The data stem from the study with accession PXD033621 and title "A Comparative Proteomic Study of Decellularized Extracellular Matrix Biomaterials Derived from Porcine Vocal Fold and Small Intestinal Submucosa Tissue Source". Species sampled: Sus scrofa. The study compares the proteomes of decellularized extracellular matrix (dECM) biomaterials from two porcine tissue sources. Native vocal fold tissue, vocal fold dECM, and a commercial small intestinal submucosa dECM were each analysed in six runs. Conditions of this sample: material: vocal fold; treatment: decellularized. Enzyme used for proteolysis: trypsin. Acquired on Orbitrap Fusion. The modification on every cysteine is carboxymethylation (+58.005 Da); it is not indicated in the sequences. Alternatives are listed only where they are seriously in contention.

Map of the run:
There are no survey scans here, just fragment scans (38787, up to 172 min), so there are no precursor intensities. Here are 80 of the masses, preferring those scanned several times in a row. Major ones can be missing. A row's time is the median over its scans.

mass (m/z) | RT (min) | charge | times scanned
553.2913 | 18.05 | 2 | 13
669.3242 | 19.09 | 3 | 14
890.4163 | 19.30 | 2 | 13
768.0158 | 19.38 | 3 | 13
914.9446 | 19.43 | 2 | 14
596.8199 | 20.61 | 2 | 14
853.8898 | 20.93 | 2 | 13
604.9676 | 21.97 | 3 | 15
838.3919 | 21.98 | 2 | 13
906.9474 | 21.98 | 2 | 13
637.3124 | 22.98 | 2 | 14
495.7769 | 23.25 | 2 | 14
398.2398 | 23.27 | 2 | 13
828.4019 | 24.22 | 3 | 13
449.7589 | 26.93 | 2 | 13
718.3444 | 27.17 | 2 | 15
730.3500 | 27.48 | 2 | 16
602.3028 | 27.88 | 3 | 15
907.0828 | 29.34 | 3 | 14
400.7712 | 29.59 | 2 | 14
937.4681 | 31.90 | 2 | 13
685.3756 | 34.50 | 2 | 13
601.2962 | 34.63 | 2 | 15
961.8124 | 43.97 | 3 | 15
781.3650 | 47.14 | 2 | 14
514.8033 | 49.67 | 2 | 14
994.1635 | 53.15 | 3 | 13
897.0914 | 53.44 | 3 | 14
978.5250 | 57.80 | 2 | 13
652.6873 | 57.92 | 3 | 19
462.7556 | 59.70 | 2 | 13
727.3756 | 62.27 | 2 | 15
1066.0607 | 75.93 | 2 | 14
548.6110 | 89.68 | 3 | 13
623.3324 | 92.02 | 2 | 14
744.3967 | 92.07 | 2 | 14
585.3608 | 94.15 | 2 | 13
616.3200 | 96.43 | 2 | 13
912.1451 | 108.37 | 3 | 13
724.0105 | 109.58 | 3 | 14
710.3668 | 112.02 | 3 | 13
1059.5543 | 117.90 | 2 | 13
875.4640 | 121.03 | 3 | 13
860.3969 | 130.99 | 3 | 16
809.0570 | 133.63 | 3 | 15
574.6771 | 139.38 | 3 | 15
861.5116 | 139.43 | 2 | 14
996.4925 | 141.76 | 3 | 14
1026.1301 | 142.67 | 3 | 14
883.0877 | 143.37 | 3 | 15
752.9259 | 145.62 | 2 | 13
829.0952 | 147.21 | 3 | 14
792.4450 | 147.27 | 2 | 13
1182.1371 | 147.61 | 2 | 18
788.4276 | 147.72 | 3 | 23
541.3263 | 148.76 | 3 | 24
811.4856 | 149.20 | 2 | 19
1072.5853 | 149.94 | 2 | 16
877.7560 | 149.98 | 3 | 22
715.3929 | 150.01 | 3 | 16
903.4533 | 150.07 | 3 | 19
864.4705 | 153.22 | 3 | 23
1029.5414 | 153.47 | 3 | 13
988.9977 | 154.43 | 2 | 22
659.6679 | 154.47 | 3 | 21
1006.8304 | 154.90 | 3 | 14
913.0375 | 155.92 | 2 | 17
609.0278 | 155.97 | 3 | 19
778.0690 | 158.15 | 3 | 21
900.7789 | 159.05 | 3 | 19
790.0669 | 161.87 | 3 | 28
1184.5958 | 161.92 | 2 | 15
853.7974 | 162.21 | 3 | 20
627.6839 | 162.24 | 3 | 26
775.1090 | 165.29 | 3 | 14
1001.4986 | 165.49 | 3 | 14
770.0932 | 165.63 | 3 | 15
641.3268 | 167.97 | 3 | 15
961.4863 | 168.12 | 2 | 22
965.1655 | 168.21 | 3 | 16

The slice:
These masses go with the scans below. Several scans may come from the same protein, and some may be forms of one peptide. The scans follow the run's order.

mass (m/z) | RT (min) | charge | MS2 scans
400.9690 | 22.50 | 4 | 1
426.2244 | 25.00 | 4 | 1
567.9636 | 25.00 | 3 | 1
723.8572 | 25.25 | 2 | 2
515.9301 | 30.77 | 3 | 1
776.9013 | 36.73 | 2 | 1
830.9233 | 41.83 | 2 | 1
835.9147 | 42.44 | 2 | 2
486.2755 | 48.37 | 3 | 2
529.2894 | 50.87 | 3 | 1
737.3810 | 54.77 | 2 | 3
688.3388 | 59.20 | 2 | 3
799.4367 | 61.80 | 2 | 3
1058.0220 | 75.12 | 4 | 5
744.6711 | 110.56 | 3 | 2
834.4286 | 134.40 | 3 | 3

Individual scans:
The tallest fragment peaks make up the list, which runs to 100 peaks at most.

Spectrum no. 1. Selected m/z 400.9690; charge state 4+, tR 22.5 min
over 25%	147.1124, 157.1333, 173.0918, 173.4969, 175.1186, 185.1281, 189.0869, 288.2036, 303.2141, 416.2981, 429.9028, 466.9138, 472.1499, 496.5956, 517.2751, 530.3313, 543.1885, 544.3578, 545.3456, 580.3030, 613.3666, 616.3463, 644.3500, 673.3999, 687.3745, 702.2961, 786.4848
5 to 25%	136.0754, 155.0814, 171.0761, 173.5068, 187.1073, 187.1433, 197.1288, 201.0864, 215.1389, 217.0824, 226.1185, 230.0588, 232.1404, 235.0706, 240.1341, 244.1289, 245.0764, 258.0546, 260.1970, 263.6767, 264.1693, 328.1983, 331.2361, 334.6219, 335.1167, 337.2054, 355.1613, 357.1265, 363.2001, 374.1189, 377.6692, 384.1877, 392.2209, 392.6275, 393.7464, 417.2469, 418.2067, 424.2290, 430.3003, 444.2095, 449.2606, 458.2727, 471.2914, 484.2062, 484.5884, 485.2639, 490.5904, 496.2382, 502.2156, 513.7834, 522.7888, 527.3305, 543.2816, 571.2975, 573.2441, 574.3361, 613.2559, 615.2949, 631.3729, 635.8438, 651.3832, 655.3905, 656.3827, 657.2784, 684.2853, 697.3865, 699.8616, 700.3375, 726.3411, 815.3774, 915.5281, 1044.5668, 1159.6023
Fragment assignments:
ion	m/z
a2	157.13
int(AE-CO)	173.09
y1	175.12
b2	185.13
int(AE)	201.09
int(DE-CO)	217.08
int(KD)	244.13
int(DE)	245.08
y4-NH3++	264.17
y2	303.21
y5-H2O++	328.20
y5++	337.21
int(DEE)	374.12
y6++	393.75
y3	416.30
y10+++	429.90
int(AEKD)	444.21
y7-H2O++	449.26
y12+++	496.60
int(EKDE)	502.22
y8-H2O++	513.78
y8++	522.79
y4-NH3	527.33
y4	544.36
y9-H2O++	571.30
y9++	580.30
y10++	644.35
y5-H2O	655.39
y5	673.40
y11-H2O++	699.86
y6	786.48
b7	815.38
y7	915.53
y8	1044.57
y9	1159.60
Interpretation: IAEKDEEIEQLKR
Assignment confidence: very strong

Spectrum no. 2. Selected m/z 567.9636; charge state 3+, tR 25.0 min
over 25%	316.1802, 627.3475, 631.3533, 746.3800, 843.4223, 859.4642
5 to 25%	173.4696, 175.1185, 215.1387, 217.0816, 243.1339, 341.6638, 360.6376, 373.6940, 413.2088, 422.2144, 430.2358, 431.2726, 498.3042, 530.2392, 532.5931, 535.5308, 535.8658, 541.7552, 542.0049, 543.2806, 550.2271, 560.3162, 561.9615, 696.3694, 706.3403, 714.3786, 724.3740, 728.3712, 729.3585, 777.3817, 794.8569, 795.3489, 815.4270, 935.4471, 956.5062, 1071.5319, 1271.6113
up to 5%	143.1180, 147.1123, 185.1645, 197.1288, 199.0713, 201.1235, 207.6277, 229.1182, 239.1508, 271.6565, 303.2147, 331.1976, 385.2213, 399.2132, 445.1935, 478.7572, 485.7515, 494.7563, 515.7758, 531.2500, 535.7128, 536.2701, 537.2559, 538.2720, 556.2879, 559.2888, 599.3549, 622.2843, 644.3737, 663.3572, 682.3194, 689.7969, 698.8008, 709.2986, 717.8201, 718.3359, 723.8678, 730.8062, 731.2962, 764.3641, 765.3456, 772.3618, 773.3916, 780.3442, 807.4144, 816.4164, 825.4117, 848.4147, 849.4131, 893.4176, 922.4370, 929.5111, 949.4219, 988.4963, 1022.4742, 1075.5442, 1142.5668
Fragment assignments:
ion	m/z
y1	175.12
int(ES-H2O)	199.07
int(LD-CO)	201.12
y3-NH3++	207.63
int(EL-CO)	215.14
int(ES)	217.08
int(LD)	229.12
b2-NH3	239.15
int(EL)	243.13
y4-H2O++	271.66
y2	303.21
y5++	316.18
y6++	373.69
b3	385.22
b7-H2O++	413.21
b7++	422.21
y7++	430.24
y3	431.27
int(SELD)	445.19
b8++	478.76
y8-H2O++	485.75
y8++	494.76
b4	498.30
b9++	536.27
y9++	538.27
y4	560.32
precursor-H2O+++	561.96
a5	599.35
b5	627.35
y5	631.35
b6-H2O	696.37
b6	714.38
y6-H2O	728.37
y6-NH3	729.36
y6	746.38
a7	815.43
b7-H2O	825.41
b7	843.42
y7	859.46
b8	956.51
b9	1071.53
y9	1075.54
b10	1142.57
b11	1271.61
Interpretation: VRELESELDAEQKR
Assignment confidence: very strong

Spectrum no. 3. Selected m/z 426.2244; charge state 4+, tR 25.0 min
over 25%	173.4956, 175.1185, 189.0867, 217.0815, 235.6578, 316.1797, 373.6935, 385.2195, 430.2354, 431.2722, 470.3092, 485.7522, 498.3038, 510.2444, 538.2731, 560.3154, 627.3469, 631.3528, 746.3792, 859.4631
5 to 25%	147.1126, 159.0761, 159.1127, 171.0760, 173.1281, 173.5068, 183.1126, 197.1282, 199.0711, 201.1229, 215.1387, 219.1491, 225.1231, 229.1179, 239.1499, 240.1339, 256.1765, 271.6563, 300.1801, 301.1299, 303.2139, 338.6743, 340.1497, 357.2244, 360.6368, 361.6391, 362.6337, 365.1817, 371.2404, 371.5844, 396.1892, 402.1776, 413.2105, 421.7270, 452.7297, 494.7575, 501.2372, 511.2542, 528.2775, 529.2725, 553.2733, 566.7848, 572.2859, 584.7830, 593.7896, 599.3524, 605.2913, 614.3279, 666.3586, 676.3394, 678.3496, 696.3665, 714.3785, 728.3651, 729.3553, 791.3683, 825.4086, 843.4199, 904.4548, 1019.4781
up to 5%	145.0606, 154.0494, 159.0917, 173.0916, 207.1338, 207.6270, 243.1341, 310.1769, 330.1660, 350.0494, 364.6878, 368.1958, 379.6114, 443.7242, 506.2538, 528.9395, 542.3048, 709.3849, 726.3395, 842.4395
The same neutral mass as scan 2, at another charge and at about the same time. The peaks in common include that scan's y5, y5++, y6, y6++, y7, y7++, y8++ and y9++.
Fragment assignments:
ion	m/z
y1	175.12
int(ES-CO)	189.09
int(ES-H2O)	199.07
int(LD-CO)	201.12
y3-NH3++	207.63
int(EL-CO)	215.14
int(ES)	217.08
int(EL-H2O)	225.12
int(LD)	229.12
b2-NH3	239.15
int(EL)	243.13
b2	256.18
y4-H2O++	271.66
y2	303.21
y5++	316.18
int(LES)	330.17
a3	357.22
y6-H2O++	364.69
y6-NH3++	365.18
b3-NH3	368.20
y6++	373.69
b3	385.22
b7-H2O++	413.21
y7++	430.24
y3	431.27
a4	470.31
y8-H2O++	485.75
y8++	494.76
b4	498.30
int(RELE)	528.28
y9-H2O++	529.27
y9++	538.27
y4-H2O	542.30
y4	560.32
y10-H2O++	593.79
a5	599.35
y5-NH3	614.33
b5	627.35
y5	631.35
b6-H2O	696.37
b6	714.38
y6-H2O	728.37
y6-NH3	729.36
y6	746.38
b7-H2O	825.41
y7-NH3	842.44
b7	843.42
y7	859.46
Interpretation: VRELESELDAEQKR
Assignment confidence: very strong

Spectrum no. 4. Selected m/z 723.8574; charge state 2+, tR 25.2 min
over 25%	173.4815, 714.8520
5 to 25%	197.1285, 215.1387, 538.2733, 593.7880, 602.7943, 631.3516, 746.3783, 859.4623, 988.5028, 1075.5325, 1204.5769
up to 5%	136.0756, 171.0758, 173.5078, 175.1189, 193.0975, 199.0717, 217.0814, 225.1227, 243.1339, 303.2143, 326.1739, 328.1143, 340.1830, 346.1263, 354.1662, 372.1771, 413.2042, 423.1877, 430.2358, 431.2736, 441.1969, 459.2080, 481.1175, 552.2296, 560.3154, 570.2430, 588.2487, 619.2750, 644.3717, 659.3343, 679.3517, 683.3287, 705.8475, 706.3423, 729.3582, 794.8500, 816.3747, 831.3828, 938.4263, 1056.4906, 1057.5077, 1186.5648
Against scan 3, this peptide measures about 255.17 Da lighter. Shared peaks include scan 3's y2, y3, y4, y5, y6, y7, y7++ and y9++. Moved by the same mass: that scan's b4 to 243.13 (b2 here), b5 to 372.18 (b3 here), b6 to 459.21 (b4 here), b7 to 588.25 (b5 here).
Fragment assignments:
ion	m/z
y1	175.12
int(ES-H2O)	199.07
a2	215.14
int(ES)	217.08
b2-H2O	225.12
b2	243.13
y2	303.21
int(ESE-H2O)	328.11
int(ESE)	346.13
b3-H2O	354.17
b3	372.18
y7++	430.24
y3	431.27
b4-H2O	441.20
b4	459.21
y9++	538.27
y4	560.32
b5-H2O	570.24
b5	588.25
y10-H2O++	593.79
y10++	602.79
y5	631.35
y11++	659.33
b6-H2O	683.33
precursor-H2O++	714.85
y6-NH3	729.36
y6	746.38
y7	859.46
y8	988.50
y9	1075.53
y10-H2O	1186.56
y10	1204.58
Interpretation: ELESELDAEQKR
Assignment confidence: very strong

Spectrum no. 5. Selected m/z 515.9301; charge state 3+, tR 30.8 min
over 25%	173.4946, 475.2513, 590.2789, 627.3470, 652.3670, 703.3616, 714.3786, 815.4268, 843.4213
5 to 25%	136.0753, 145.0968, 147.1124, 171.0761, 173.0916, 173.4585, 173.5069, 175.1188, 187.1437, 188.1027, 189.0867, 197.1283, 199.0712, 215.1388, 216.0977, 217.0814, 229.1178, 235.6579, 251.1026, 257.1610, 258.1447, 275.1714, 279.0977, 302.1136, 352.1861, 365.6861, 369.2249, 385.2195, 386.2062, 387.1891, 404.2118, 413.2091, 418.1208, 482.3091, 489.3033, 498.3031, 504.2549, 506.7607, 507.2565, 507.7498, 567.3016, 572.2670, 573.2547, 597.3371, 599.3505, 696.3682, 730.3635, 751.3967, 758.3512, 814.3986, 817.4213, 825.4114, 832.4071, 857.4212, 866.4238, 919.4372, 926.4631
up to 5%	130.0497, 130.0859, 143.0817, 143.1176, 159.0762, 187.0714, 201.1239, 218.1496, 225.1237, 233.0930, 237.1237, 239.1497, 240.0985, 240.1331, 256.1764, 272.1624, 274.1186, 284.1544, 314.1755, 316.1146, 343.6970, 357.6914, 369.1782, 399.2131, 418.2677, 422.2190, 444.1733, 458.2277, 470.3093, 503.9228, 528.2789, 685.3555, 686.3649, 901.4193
Against scan 3, the neutral mass is about 156.10 Da lighter. Recurring here: that scan's b2, b3, b4, b5, b6 and b7. Moved by the same mass: that scan's y2 to 147.11 (y1 here), y3 to 275.17 (y2 here), y4 to 404.21 (y3 here), y5 to 475.25 (y4 here), y6 to 590.28 (y5 here).
Fragment assignments:
ion	m/z
y1-NH3	130.09
y1	147.11
int(DA-CO)	159.08
int(DA)	187.07
int(ES-CO)	189.09
int(ES-H2O)	199.07
int(LD-CO)	201.12
int(ES)	217.08
int(LD)	229.12
b2-NH3	239.15
b2	256.18
y2-H2O	257.16
y2-NH3	258.14
y2	275.17
b5++	314.18
int(DAE)	316.11
y6++	352.19
b6++	357.69
b3	385.22
y3-H2O	386.21
y3-NH3	387.19
y3	404.21
b7-H2O++	413.21
int(DAEQ)	444.17
y4-NH3	458.23
a4	470.31
y4	475.25
b4	498.30
int(RELE)	528.28
y5-H2O	572.27
y5-NH3	573.25
y5	590.28
a5	599.35
b5	627.35
y6-H2O	685.36
b6-H2O	696.37
y6	703.36
b6	714.38
y7-H2O	814.40
a7	815.43
b7-H2O	825.41
y7	832.41
b7	843.42
y8-H2O	901.42
y8	919.44
Interpretation: VRELESELDAEQK
Assignment confidence: very strong
Likely also present: TAVCDIPPR (2+), giving b2 173.09, y1 175.12, b3 272.16, y3 369.22, y4 482.31, y5 597.34, y6 758.35, y7 857.42

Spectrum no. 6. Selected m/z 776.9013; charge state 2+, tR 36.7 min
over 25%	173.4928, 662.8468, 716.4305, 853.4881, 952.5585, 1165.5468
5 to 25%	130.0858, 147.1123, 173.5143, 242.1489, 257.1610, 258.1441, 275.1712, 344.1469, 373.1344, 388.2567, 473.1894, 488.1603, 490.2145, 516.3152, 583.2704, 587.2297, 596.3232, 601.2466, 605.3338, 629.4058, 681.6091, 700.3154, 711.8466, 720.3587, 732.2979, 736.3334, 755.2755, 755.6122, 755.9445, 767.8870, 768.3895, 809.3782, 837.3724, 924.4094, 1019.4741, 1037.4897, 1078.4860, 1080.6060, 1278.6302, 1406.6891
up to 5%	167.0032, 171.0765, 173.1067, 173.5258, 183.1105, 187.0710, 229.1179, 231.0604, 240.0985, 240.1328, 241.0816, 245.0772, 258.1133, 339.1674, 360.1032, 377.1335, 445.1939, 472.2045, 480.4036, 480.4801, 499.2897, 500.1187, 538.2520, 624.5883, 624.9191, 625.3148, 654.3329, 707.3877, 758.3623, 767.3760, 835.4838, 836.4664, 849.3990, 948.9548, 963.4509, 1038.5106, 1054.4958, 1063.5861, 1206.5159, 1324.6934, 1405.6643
Fragment assignments:
ion	m/z
y1-NH3	130.09
y1	147.11
b2	229.12
int(DD)	231.06
int(LQ)	242.15
int(DE)	245.08
y2-H2O	257.16
y2-NH3	258.14
y2	275.17
b3	344.15
int(DDE)	360.10
int(DEQ)	373.13
y3	388.26
a4	445.19
int(DEQV)	472.20
b4	473.19
int(DDEQ)	488.16
y4-NH3	499.29
y4	516.32
b10++	583.27
y10-H2O++	596.32
b5	601.25
y10++	605.33
y5	629.41
y11-NH3++	654.33
y11++	662.85
b6	700.32
y12-NH3++	711.85
y6	716.43
y12++	720.36
precursor-H2O++	767.89
precursor-NH3++	768.39
a7	809.38
y7-H2O	835.48
y7-NH3	836.47
b7	837.37
y7	853.49
b8	924.41
y8	952.56
b9-H2O	1019.47
b9	1037.49
y9-NH3	1063.59
y9	1080.61
b10	1165.55
b11	1278.63
y11	1324.69
b12	1406.69
Interpretation: IDDEQVHSLQLQK
Assignment confidence: very strong

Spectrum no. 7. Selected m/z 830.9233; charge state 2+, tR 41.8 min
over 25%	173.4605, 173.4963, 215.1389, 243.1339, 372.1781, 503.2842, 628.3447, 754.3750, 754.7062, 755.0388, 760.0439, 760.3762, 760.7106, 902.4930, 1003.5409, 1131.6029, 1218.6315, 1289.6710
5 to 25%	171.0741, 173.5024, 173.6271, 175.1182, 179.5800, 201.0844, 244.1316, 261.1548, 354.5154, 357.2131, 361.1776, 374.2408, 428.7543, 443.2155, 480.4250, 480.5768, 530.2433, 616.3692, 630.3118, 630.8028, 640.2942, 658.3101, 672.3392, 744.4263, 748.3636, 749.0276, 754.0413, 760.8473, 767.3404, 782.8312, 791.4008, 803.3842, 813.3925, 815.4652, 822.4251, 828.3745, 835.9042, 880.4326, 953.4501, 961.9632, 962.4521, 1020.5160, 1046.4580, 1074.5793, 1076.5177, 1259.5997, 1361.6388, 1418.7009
Fragment assignments:
ion	m/z
a2	215.14
b2	243.13
y2-NH3	244.13
y2	261.15
y3-NH3	357.21
b3	372.18
y3	374.24
b4	443.22
y4	503.28
b5	530.24
y5	616.37
a7	630.31
b7-H2O	640.29
b7	658.31
y6	744.43
y7	815.47
b9-H2O	828.37
y8	902.49
y9	1003.54
y10	1074.58
y11	1131.60
y12	1218.63
y13	1289.67
y14	1418.70
Interpretation: LEEASGATSAQIELNK
Assignment confidence: very strong

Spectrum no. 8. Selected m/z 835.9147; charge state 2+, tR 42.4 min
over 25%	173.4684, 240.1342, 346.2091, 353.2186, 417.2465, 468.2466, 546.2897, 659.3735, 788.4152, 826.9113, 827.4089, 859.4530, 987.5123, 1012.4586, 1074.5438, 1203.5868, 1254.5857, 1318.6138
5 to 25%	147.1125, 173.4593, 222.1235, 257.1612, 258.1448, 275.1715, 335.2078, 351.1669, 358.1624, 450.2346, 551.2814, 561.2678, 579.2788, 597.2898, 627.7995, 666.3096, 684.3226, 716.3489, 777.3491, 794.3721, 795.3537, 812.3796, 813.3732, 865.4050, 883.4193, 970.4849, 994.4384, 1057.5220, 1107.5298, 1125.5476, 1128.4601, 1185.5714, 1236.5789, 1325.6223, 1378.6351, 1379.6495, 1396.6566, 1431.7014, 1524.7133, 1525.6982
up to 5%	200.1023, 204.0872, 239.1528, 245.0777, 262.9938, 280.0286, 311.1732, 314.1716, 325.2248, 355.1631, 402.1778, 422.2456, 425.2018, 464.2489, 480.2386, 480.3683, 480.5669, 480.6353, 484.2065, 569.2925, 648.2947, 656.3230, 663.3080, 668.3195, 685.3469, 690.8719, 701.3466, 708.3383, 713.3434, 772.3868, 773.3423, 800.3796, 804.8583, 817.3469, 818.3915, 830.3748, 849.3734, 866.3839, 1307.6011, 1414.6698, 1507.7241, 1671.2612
Fragment assignments:
ion	m/z
y1	147.11
int(QA)	200.10
b2-H2O	222.12
b2	240.13
int(DE)	245.08
y2-H2O	257.16
y2-NH3	258.14
y2	275.17
int(AEL)	314.17
a3	325.22
b3-H2O	335.21
y3	346.21
b3	353.22
int(LDE)	358.16
y4	417.25
b4-H2O	450.23
b4	468.25
y5	546.29
a5	569.29
b5-H2O	579.28
b5	597.29
b11++	627.80
a6	656.32
y6	659.37
b6-H2O	666.31
b6	684.32
y13++	716.35
y7	788.42
b7-H2O	794.37
b7-NH3	795.35
b7	812.38
precursor-H2O++	826.91
precursor-NH3++	827.41
y8	859.45
b8-H2O	865.41
b8-NH3	866.38
b8	883.42
y9-NH3	970.48
y9	987.51
b9	1012.46
y10-NH3	1057.52
y10	1074.54
b10-H2O	1107.53
b10	1125.55
y11-H2O	1185.57
y11	1203.59
b11-H2O	1236.58
b11	1254.59
b12-H2O	1307.60
y12	1318.61
b12	1325.62
b13	1396.66
y13-NH3	1414.67
y13	1431.70
b14	1524.71
Interpretation: (-17.03)-QKLDESQAELEAAQK
Assignment confidence: very strong

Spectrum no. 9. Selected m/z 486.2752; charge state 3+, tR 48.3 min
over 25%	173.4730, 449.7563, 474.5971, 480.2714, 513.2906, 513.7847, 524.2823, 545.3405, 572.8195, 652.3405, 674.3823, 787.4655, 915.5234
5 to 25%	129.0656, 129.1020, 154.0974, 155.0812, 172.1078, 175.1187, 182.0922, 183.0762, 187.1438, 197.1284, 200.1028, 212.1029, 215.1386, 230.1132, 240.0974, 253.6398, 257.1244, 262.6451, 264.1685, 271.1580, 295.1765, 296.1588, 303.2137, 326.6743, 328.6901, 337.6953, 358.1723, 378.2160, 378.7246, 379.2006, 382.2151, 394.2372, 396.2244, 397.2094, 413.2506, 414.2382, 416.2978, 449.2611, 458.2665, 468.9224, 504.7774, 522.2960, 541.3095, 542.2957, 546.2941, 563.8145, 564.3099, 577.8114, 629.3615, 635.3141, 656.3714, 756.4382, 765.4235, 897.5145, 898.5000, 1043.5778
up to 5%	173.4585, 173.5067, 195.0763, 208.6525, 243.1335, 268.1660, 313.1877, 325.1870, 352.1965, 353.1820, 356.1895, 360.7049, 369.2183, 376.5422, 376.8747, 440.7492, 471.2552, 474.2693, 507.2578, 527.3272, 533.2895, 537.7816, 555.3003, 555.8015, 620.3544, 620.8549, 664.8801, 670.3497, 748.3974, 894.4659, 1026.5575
Fragment assignments:
ion	m/z
a2	172.11
y1	175.12
b2-H2O	182.09
b2-NH3	183.08
int(LT-CO)	187.14
int(LT-H2O)	197.13
b2	200.10
y3++	208.65
int(TQ-H2O)	212.10
int(LT)	215.14
int(TQ)	230.11
int(LE)	243.13
int(QQ)	257.12
y4-H2O++	264.17
b3-H2O	295.18
b3-NH3	296.16
y2	303.21
b3	313.19
y5-H2O++	328.69
y5++	337.70
int(TQQ)	358.17
y9+++	382.22
y6++	394.24
b4-H2O	396.22
b4-NH3	397.21
b4	414.24
y3	416.30
y7-H2O++	449.26
y7-NH3++	449.76
y7++	458.27
int(LTQQ)	471.26
precursor-H2O+++	480.27
y8-H2O++	513.29
y8-NH3++	513.78
y8++	522.30
b5-H2O	524.28
y4-H2O	527.33
b5	542.30
y4	545.34
y9-H2O++	563.81
y9-NH3++	564.31
y9++	572.82
y10-H2O++	620.35
y10-H2O++ isotope	620.85
y10++	629.36
b6-H2O	652.34
y5-H2O	656.37
y11++	664.88
b6	670.35
y5	674.38
b7-H2O	765.42
y6	787.47
b8-H2O	894.47
y7-H2O	897.51
y7-NH3	898.50
y7	915.52
y8-NH3	1026.56
y8	1043.58
Interpretation: QALTQQLEELKR
Assignment confidence: very strong

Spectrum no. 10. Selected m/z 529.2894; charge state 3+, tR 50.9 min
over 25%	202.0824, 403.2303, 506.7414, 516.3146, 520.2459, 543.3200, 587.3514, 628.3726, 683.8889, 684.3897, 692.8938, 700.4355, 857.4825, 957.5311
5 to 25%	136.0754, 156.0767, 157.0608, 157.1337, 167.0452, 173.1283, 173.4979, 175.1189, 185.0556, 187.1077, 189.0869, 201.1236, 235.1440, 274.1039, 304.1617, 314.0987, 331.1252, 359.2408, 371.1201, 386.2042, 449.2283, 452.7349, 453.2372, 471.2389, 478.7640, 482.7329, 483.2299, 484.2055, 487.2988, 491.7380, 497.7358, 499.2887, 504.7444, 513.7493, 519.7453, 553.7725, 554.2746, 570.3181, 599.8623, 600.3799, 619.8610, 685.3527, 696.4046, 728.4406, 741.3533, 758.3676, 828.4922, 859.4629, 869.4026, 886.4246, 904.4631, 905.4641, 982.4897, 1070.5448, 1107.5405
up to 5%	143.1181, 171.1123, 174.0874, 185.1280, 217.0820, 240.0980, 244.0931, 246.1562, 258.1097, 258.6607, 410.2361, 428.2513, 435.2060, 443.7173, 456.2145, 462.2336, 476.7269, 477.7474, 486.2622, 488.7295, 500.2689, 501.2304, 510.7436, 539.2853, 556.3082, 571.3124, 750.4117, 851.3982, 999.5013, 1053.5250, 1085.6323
Fragment assignments:
ion	m/z
int(GL-CO)	143.12
int(LA-CO)	157.13
int(GL)	171.11
a2	174.09
y1	175.12
b2-NH3	185.06
int(LA)	185.13
b2	202.08
int(EQ-H2O)	240.10
int(NE)	244.09
int(EQ)	258.11
y4++	258.66
y2	304.16
b3-NH3	314.10
b3	331.13
b4-NH3	371.12
y3-NH3	386.20
y3	403.23
int(EGLK)	428.25
b8-NH3++	435.21
b8++	443.72
b5-NH3	484.21
y4-NH3	499.29
b5	501.23
y4	516.31
y9++	543.32
y5	587.35
y10++	599.86
y11-NH3++	619.86
y11++	628.37
y12-H2O++	683.89
y12-H2O++ isotope	684.39
y12++	692.89
y6	700.44
b7	758.37
y7	828.49
b8-NH3	869.40
b8	886.42
y8	957.53
b9-NH3	982.49
b10-NH3	1053.53
b10	1070.54
y9	1085.63
Interpretation: SNEGLKEQLAIVER
Assignment confidence: very strong

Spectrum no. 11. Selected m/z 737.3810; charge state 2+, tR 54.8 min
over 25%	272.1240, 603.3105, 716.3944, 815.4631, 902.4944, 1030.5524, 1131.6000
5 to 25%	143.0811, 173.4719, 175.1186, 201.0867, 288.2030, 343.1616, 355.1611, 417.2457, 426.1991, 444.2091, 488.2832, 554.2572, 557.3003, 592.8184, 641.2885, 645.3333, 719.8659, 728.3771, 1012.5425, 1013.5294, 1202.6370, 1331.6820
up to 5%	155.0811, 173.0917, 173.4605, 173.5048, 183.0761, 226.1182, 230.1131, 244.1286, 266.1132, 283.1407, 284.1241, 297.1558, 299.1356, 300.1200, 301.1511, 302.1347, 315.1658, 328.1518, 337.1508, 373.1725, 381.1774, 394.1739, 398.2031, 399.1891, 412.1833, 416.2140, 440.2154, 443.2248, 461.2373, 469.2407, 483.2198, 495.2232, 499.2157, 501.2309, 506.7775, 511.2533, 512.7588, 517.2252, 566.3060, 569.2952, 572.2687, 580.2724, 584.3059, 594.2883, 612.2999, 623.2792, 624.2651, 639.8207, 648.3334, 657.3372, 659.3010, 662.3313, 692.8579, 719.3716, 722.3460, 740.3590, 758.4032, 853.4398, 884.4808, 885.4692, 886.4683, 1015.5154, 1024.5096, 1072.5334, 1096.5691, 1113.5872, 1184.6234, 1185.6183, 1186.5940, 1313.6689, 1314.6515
Fragment assignments:
ion	m/z
b2	143.08
int(AT-H2O)	155.08
int(AT)	173.09
y1	175.12
int(AE-H2O)	183.08
int(AE)	201.09
int(TQ)	230.11
a3	244.13
b3	272.12
int(ATQ-H2O)	283.14
int(EAT-H2O)	284.12
y2	288.20
int(ATQ)	301.15
int(EAT)	302.13
a4	315.17
b4	343.16
int(AEAT)	373.17
a5	416.21
y3	417.25
b5-H2O	426.20
b5	444.21
y4	488.28
y9-H2O++	506.78
b6-H2O	554.26
y10-H2O++	557.30
y10++	566.31
b6	572.27
y11-H2O++	592.82
y5	603.31
b7-H2O	641.29
y12-H2O++	657.34
b7	659.30
y13-H2O++	692.86
y6	716.39
precursor-H2O++	728.38
b8-H2O	740.36
y7	815.46
b9-H2O	853.44
y8-H2O	884.48
y8-NH3	885.47
y8	902.49
y9-H2O	1012.54
y9-NH3	1013.53
y9	1030.55
y10-H2O	1113.59
y10	1131.60
y11-H2O	1184.62
y11-NH3	1185.62
y11	1202.64
y12-H2O	1313.67
y12-NH3	1314.65
y12	1331.68
Interpretation: AAEATQSVLDAEIR
Assignment confidence: very strong

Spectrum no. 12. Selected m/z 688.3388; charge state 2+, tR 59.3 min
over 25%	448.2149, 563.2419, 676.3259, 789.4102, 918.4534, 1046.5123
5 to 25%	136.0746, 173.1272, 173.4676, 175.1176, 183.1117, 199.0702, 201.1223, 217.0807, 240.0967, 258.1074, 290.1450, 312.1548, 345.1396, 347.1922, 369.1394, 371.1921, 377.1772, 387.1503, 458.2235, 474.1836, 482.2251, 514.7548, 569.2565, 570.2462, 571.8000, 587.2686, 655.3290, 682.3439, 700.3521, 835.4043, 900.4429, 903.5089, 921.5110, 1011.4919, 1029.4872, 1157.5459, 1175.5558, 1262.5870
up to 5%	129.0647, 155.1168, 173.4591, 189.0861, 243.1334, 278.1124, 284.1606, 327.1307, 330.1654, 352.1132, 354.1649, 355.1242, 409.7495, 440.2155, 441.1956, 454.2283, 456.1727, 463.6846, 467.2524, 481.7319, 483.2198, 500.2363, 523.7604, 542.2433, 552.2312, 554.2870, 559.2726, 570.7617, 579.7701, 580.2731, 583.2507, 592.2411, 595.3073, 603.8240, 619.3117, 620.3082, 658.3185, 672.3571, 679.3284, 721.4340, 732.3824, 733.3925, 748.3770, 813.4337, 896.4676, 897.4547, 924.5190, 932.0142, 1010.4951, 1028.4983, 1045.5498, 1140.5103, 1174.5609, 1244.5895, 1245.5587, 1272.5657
Fragment assignments:
ion	m/z
a2	173.13
y1	175.12
b2-H2O	183.11
int(SE-CO)	189.09
int(SE-H2O)	199.07
b2	201.12
int(SE)	217.08
int(EQ-H2O)	240.10
int(EL)	243.13
int(EQ)	258.11
y2	290.15
b3-H2O	312.15
int(SEQ-H2O)	327.13
b3	330.17
int(SEQ)	345.14
int(EQE-H2O)	369.14
int(QEL)	371.19
y3	377.18
int(EQE)	387.15
b4-H2O	440.22
b4-NH3	441.20
y4	448.21
b4	458.22
int(SEQE)	474.18
int(EQEL)	500.24
y9-H2O++	514.75
y9++	523.76
a5	559.27
y5	563.24
b5-H2O	569.26
b5-NH3	570.25
y10-NH3++	579.77
y10-NH3++ isotope	580.27
b5	587.27
y6-H2O	658.32
a6	672.36
y6	676.33
precursor-H2O++	679.33
b6-H2O	682.34
b6	700.35
y7	789.41
b7	813.43
y8-H2O	900.44
y8	918.45
y9-H2O	1028.50
y9-NH3	1029.49
y9	1046.51
y10-H2O	1157.55
y10	1175.56
y11-NH3	1245.56
y11	1262.59
Interpretation: LSEQELLDASDR
Assignment confidence: very strong

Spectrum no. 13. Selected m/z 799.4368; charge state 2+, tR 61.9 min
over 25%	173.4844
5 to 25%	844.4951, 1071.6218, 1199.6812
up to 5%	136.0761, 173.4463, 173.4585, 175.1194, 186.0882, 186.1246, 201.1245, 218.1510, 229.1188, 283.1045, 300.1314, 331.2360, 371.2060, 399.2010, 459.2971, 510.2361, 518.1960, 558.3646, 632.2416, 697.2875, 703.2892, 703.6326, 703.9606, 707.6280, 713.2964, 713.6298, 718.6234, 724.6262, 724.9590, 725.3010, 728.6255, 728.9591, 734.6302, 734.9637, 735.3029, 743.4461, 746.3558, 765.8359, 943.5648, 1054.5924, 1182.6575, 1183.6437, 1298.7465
Fragment assignments:
ion	m/z
b2	186.09
y2-NH3	201.12
y2	218.15
b3-NH3	283.10
b3	300.13
y3	331.24
a4	371.21
b4	399.20
y5	459.30
b5-NH3	510.24
y6	558.36
y8	743.45
y9	844.50
y10	943.56
y11-NH3	1054.59
y11	1071.62
y12-NH3	1182.66
y12	1199.68
y13	1298.75
Interpretation: GQNVQQVTNAVGALAK
Assignment confidence: very strong

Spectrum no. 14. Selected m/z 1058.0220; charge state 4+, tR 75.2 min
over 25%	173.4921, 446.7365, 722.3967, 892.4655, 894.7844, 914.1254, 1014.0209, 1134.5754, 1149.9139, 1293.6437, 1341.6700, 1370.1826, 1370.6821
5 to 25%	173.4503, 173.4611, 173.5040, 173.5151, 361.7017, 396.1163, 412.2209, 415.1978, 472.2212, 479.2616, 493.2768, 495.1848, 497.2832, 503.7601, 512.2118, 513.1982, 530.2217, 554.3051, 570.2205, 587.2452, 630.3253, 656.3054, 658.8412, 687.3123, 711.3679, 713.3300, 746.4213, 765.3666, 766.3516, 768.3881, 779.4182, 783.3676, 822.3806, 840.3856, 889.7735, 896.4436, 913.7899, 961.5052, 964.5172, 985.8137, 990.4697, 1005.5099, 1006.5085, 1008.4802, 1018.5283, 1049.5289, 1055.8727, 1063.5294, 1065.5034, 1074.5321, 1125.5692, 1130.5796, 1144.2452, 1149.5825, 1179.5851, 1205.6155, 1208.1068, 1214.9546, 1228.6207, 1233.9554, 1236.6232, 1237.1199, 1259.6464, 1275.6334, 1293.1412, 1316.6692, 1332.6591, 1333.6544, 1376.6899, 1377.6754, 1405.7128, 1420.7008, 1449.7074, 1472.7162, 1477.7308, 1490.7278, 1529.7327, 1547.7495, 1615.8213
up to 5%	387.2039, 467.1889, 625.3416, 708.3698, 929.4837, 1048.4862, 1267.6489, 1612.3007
Fragment assignments: none
Interpretation: no confident match

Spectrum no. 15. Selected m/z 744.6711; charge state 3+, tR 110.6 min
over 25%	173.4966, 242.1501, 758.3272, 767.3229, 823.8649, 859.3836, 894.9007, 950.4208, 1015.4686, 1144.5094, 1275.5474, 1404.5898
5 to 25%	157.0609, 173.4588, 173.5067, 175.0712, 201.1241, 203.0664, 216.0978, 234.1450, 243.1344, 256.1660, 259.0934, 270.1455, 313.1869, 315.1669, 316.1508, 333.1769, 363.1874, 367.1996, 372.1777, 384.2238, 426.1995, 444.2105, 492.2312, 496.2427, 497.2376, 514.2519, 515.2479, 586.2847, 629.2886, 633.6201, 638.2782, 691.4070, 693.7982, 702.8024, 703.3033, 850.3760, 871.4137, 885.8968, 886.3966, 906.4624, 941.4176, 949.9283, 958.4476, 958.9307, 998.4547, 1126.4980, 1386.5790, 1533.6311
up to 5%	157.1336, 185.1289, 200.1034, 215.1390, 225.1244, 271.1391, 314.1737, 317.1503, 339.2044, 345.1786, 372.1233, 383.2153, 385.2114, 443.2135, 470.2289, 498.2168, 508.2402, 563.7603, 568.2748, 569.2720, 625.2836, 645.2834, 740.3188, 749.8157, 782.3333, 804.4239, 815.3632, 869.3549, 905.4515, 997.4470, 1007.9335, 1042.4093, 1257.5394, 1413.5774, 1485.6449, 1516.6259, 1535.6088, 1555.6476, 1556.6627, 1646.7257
Fragment assignments:
ion	m/z
int(AL-CO)	157.13
a2	175.07
int(AL)	185.13
int(QA)	200.10
int(SL)	201.12
b2	203.07
int(LE-CO)	215.14
int(LE-H2O)	225.12
y2	234.15
int(LQ)	242.15
int(LE)	243.13
int(AAL)	256.17
int(EE)	259.09
int(QAA)	271.14
int(LQA)	313.19
int(ALE)	314.17
b3	316.15
y3-H2O	345.18
y3	363.19
int(LEE)	372.18
int(LQAA)	384.22
int(AALE)	385.21
b4-H2O	426.20
int(ALEE)	443.21
b4	444.21
y4	492.23
b5-H2O	497.24
b5-NH3	498.22
y9++	508.24
b5	515.25
y10-H2O++	563.76
b6-H2O	568.27
b6	586.28
y5	629.29
y11++	638.28
y12-H2O++	693.80
y12++	702.80
y12++ isotope	703.30
y6-H2O	740.32
y6	758.33
y13++	767.32
y14++	823.86
y15-H2O++	850.38
y15++	859.38
y7	871.41
y16-H2O++	885.90
y16-NH3++	886.40
y16++	894.90
y8-NH3	941.42
y17-H2O++	949.93
y17-NH3++	950.42
y8	958.45
y17++	958.93
y9-H2O	997.45
y9-NH3	998.45
y9	1015.47
y10-H2O	1126.50
y10	1144.51
b12-NH3	1257.54
y11	1275.55
y12-H2O	1386.58
y12	1404.59
y13-NH3	1516.63
y13	1533.63
y14	1646.73
Interpretation: SDLQAALEEMEGSLEHEESK
Assignment confidence: very strong

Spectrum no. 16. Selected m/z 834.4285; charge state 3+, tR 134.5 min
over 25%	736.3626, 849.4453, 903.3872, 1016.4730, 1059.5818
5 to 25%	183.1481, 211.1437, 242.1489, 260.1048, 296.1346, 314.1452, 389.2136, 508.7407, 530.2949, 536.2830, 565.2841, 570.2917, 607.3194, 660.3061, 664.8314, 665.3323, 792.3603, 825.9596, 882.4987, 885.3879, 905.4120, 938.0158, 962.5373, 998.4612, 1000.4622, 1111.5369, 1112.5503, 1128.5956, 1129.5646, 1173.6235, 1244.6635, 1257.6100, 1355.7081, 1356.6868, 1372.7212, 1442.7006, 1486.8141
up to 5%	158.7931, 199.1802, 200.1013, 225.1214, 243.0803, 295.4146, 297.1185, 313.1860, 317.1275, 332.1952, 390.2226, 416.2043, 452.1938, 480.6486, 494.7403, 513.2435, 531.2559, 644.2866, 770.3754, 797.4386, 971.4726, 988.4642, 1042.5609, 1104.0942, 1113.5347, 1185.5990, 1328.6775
Fragment assignments:
ion	m/z
int(PL-CO)	183.15
int(QA)	200.10
int(PL)	211.14
int(QI)	242.15
b2-NH3	243.08
b2	260.10
int(IQA)	313.19
int(QAN)	314.15
b3	317.13
y3	332.20
y4	389.21
b5-H2O	513.24
y10++	530.29
b5	531.26
y5	536.28
y6	607.32
b6	660.31
y7	736.36
y8	849.45
b8	903.39
y9	962.54
b9-H2O	998.46
b9	1016.47
y19++	1042.56
y10	1059.58
b10-H2O	1111.54
b10	1129.56
y11	1173.62
y12	1244.66
b11	1257.61
y13-NH3	1355.71
y13	1372.72
b13	1442.70
Interpretation: MQGTLEDQIIQANPLLEAFGNAK
Assignment confidence: very strong

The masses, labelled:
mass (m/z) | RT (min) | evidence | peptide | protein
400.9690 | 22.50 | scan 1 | IAEKDEEIEQLKR | a variant or close relative of MYH1
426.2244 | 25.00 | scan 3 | VRELESELDAEQKR | a variant or close relative of MYH1
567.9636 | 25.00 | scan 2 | VRELESELDAEQKR | a variant or close relative of MYH1
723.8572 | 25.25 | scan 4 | ELESELDAEQKR | a variant or close relative of MYH1
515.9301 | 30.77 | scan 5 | VRELESELDAEQK | a variant or close relative of MYH1
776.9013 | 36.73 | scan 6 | IDDEQVHSLQLQK | a variant or close relative of MYH1
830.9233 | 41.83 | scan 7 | LEEASGATSAQIELNK | a variant or close relative of MYH1
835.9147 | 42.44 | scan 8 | (-17.03)-QKLDESQAELEAAQK | a variant or close relative of MYH1
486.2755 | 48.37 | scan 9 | QALTQQLEELKR | a variant or close relative of MYH1
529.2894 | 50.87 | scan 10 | SNEGLKEQLAIVER | a variant or close relative of MYH1
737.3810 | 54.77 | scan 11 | AAEATQSVLDAEIR | a variant or close relative of MYH1
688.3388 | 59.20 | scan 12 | LSEQELLDASDR | a variant or close relative of MYH1
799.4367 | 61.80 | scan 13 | GQNVQQVTNAVGALAK | a variant or close relative of MYH1
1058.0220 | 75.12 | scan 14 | unlabelled | -
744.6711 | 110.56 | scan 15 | SDLQAALEEMEGSLEHEESK | a variant or close relative of MYH1
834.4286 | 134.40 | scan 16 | MQGTLEDQIIQANPLLEAFGNAK | a variant or close relative of MYH1

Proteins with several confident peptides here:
- Scans 1, 2, 3, 4, 5, 6, 7, 8, 9, 10, 11, 12, 13, 15 and 16: 14 peptides of Myosin-1 (MYH1, Q9TV61) or of its close relatives.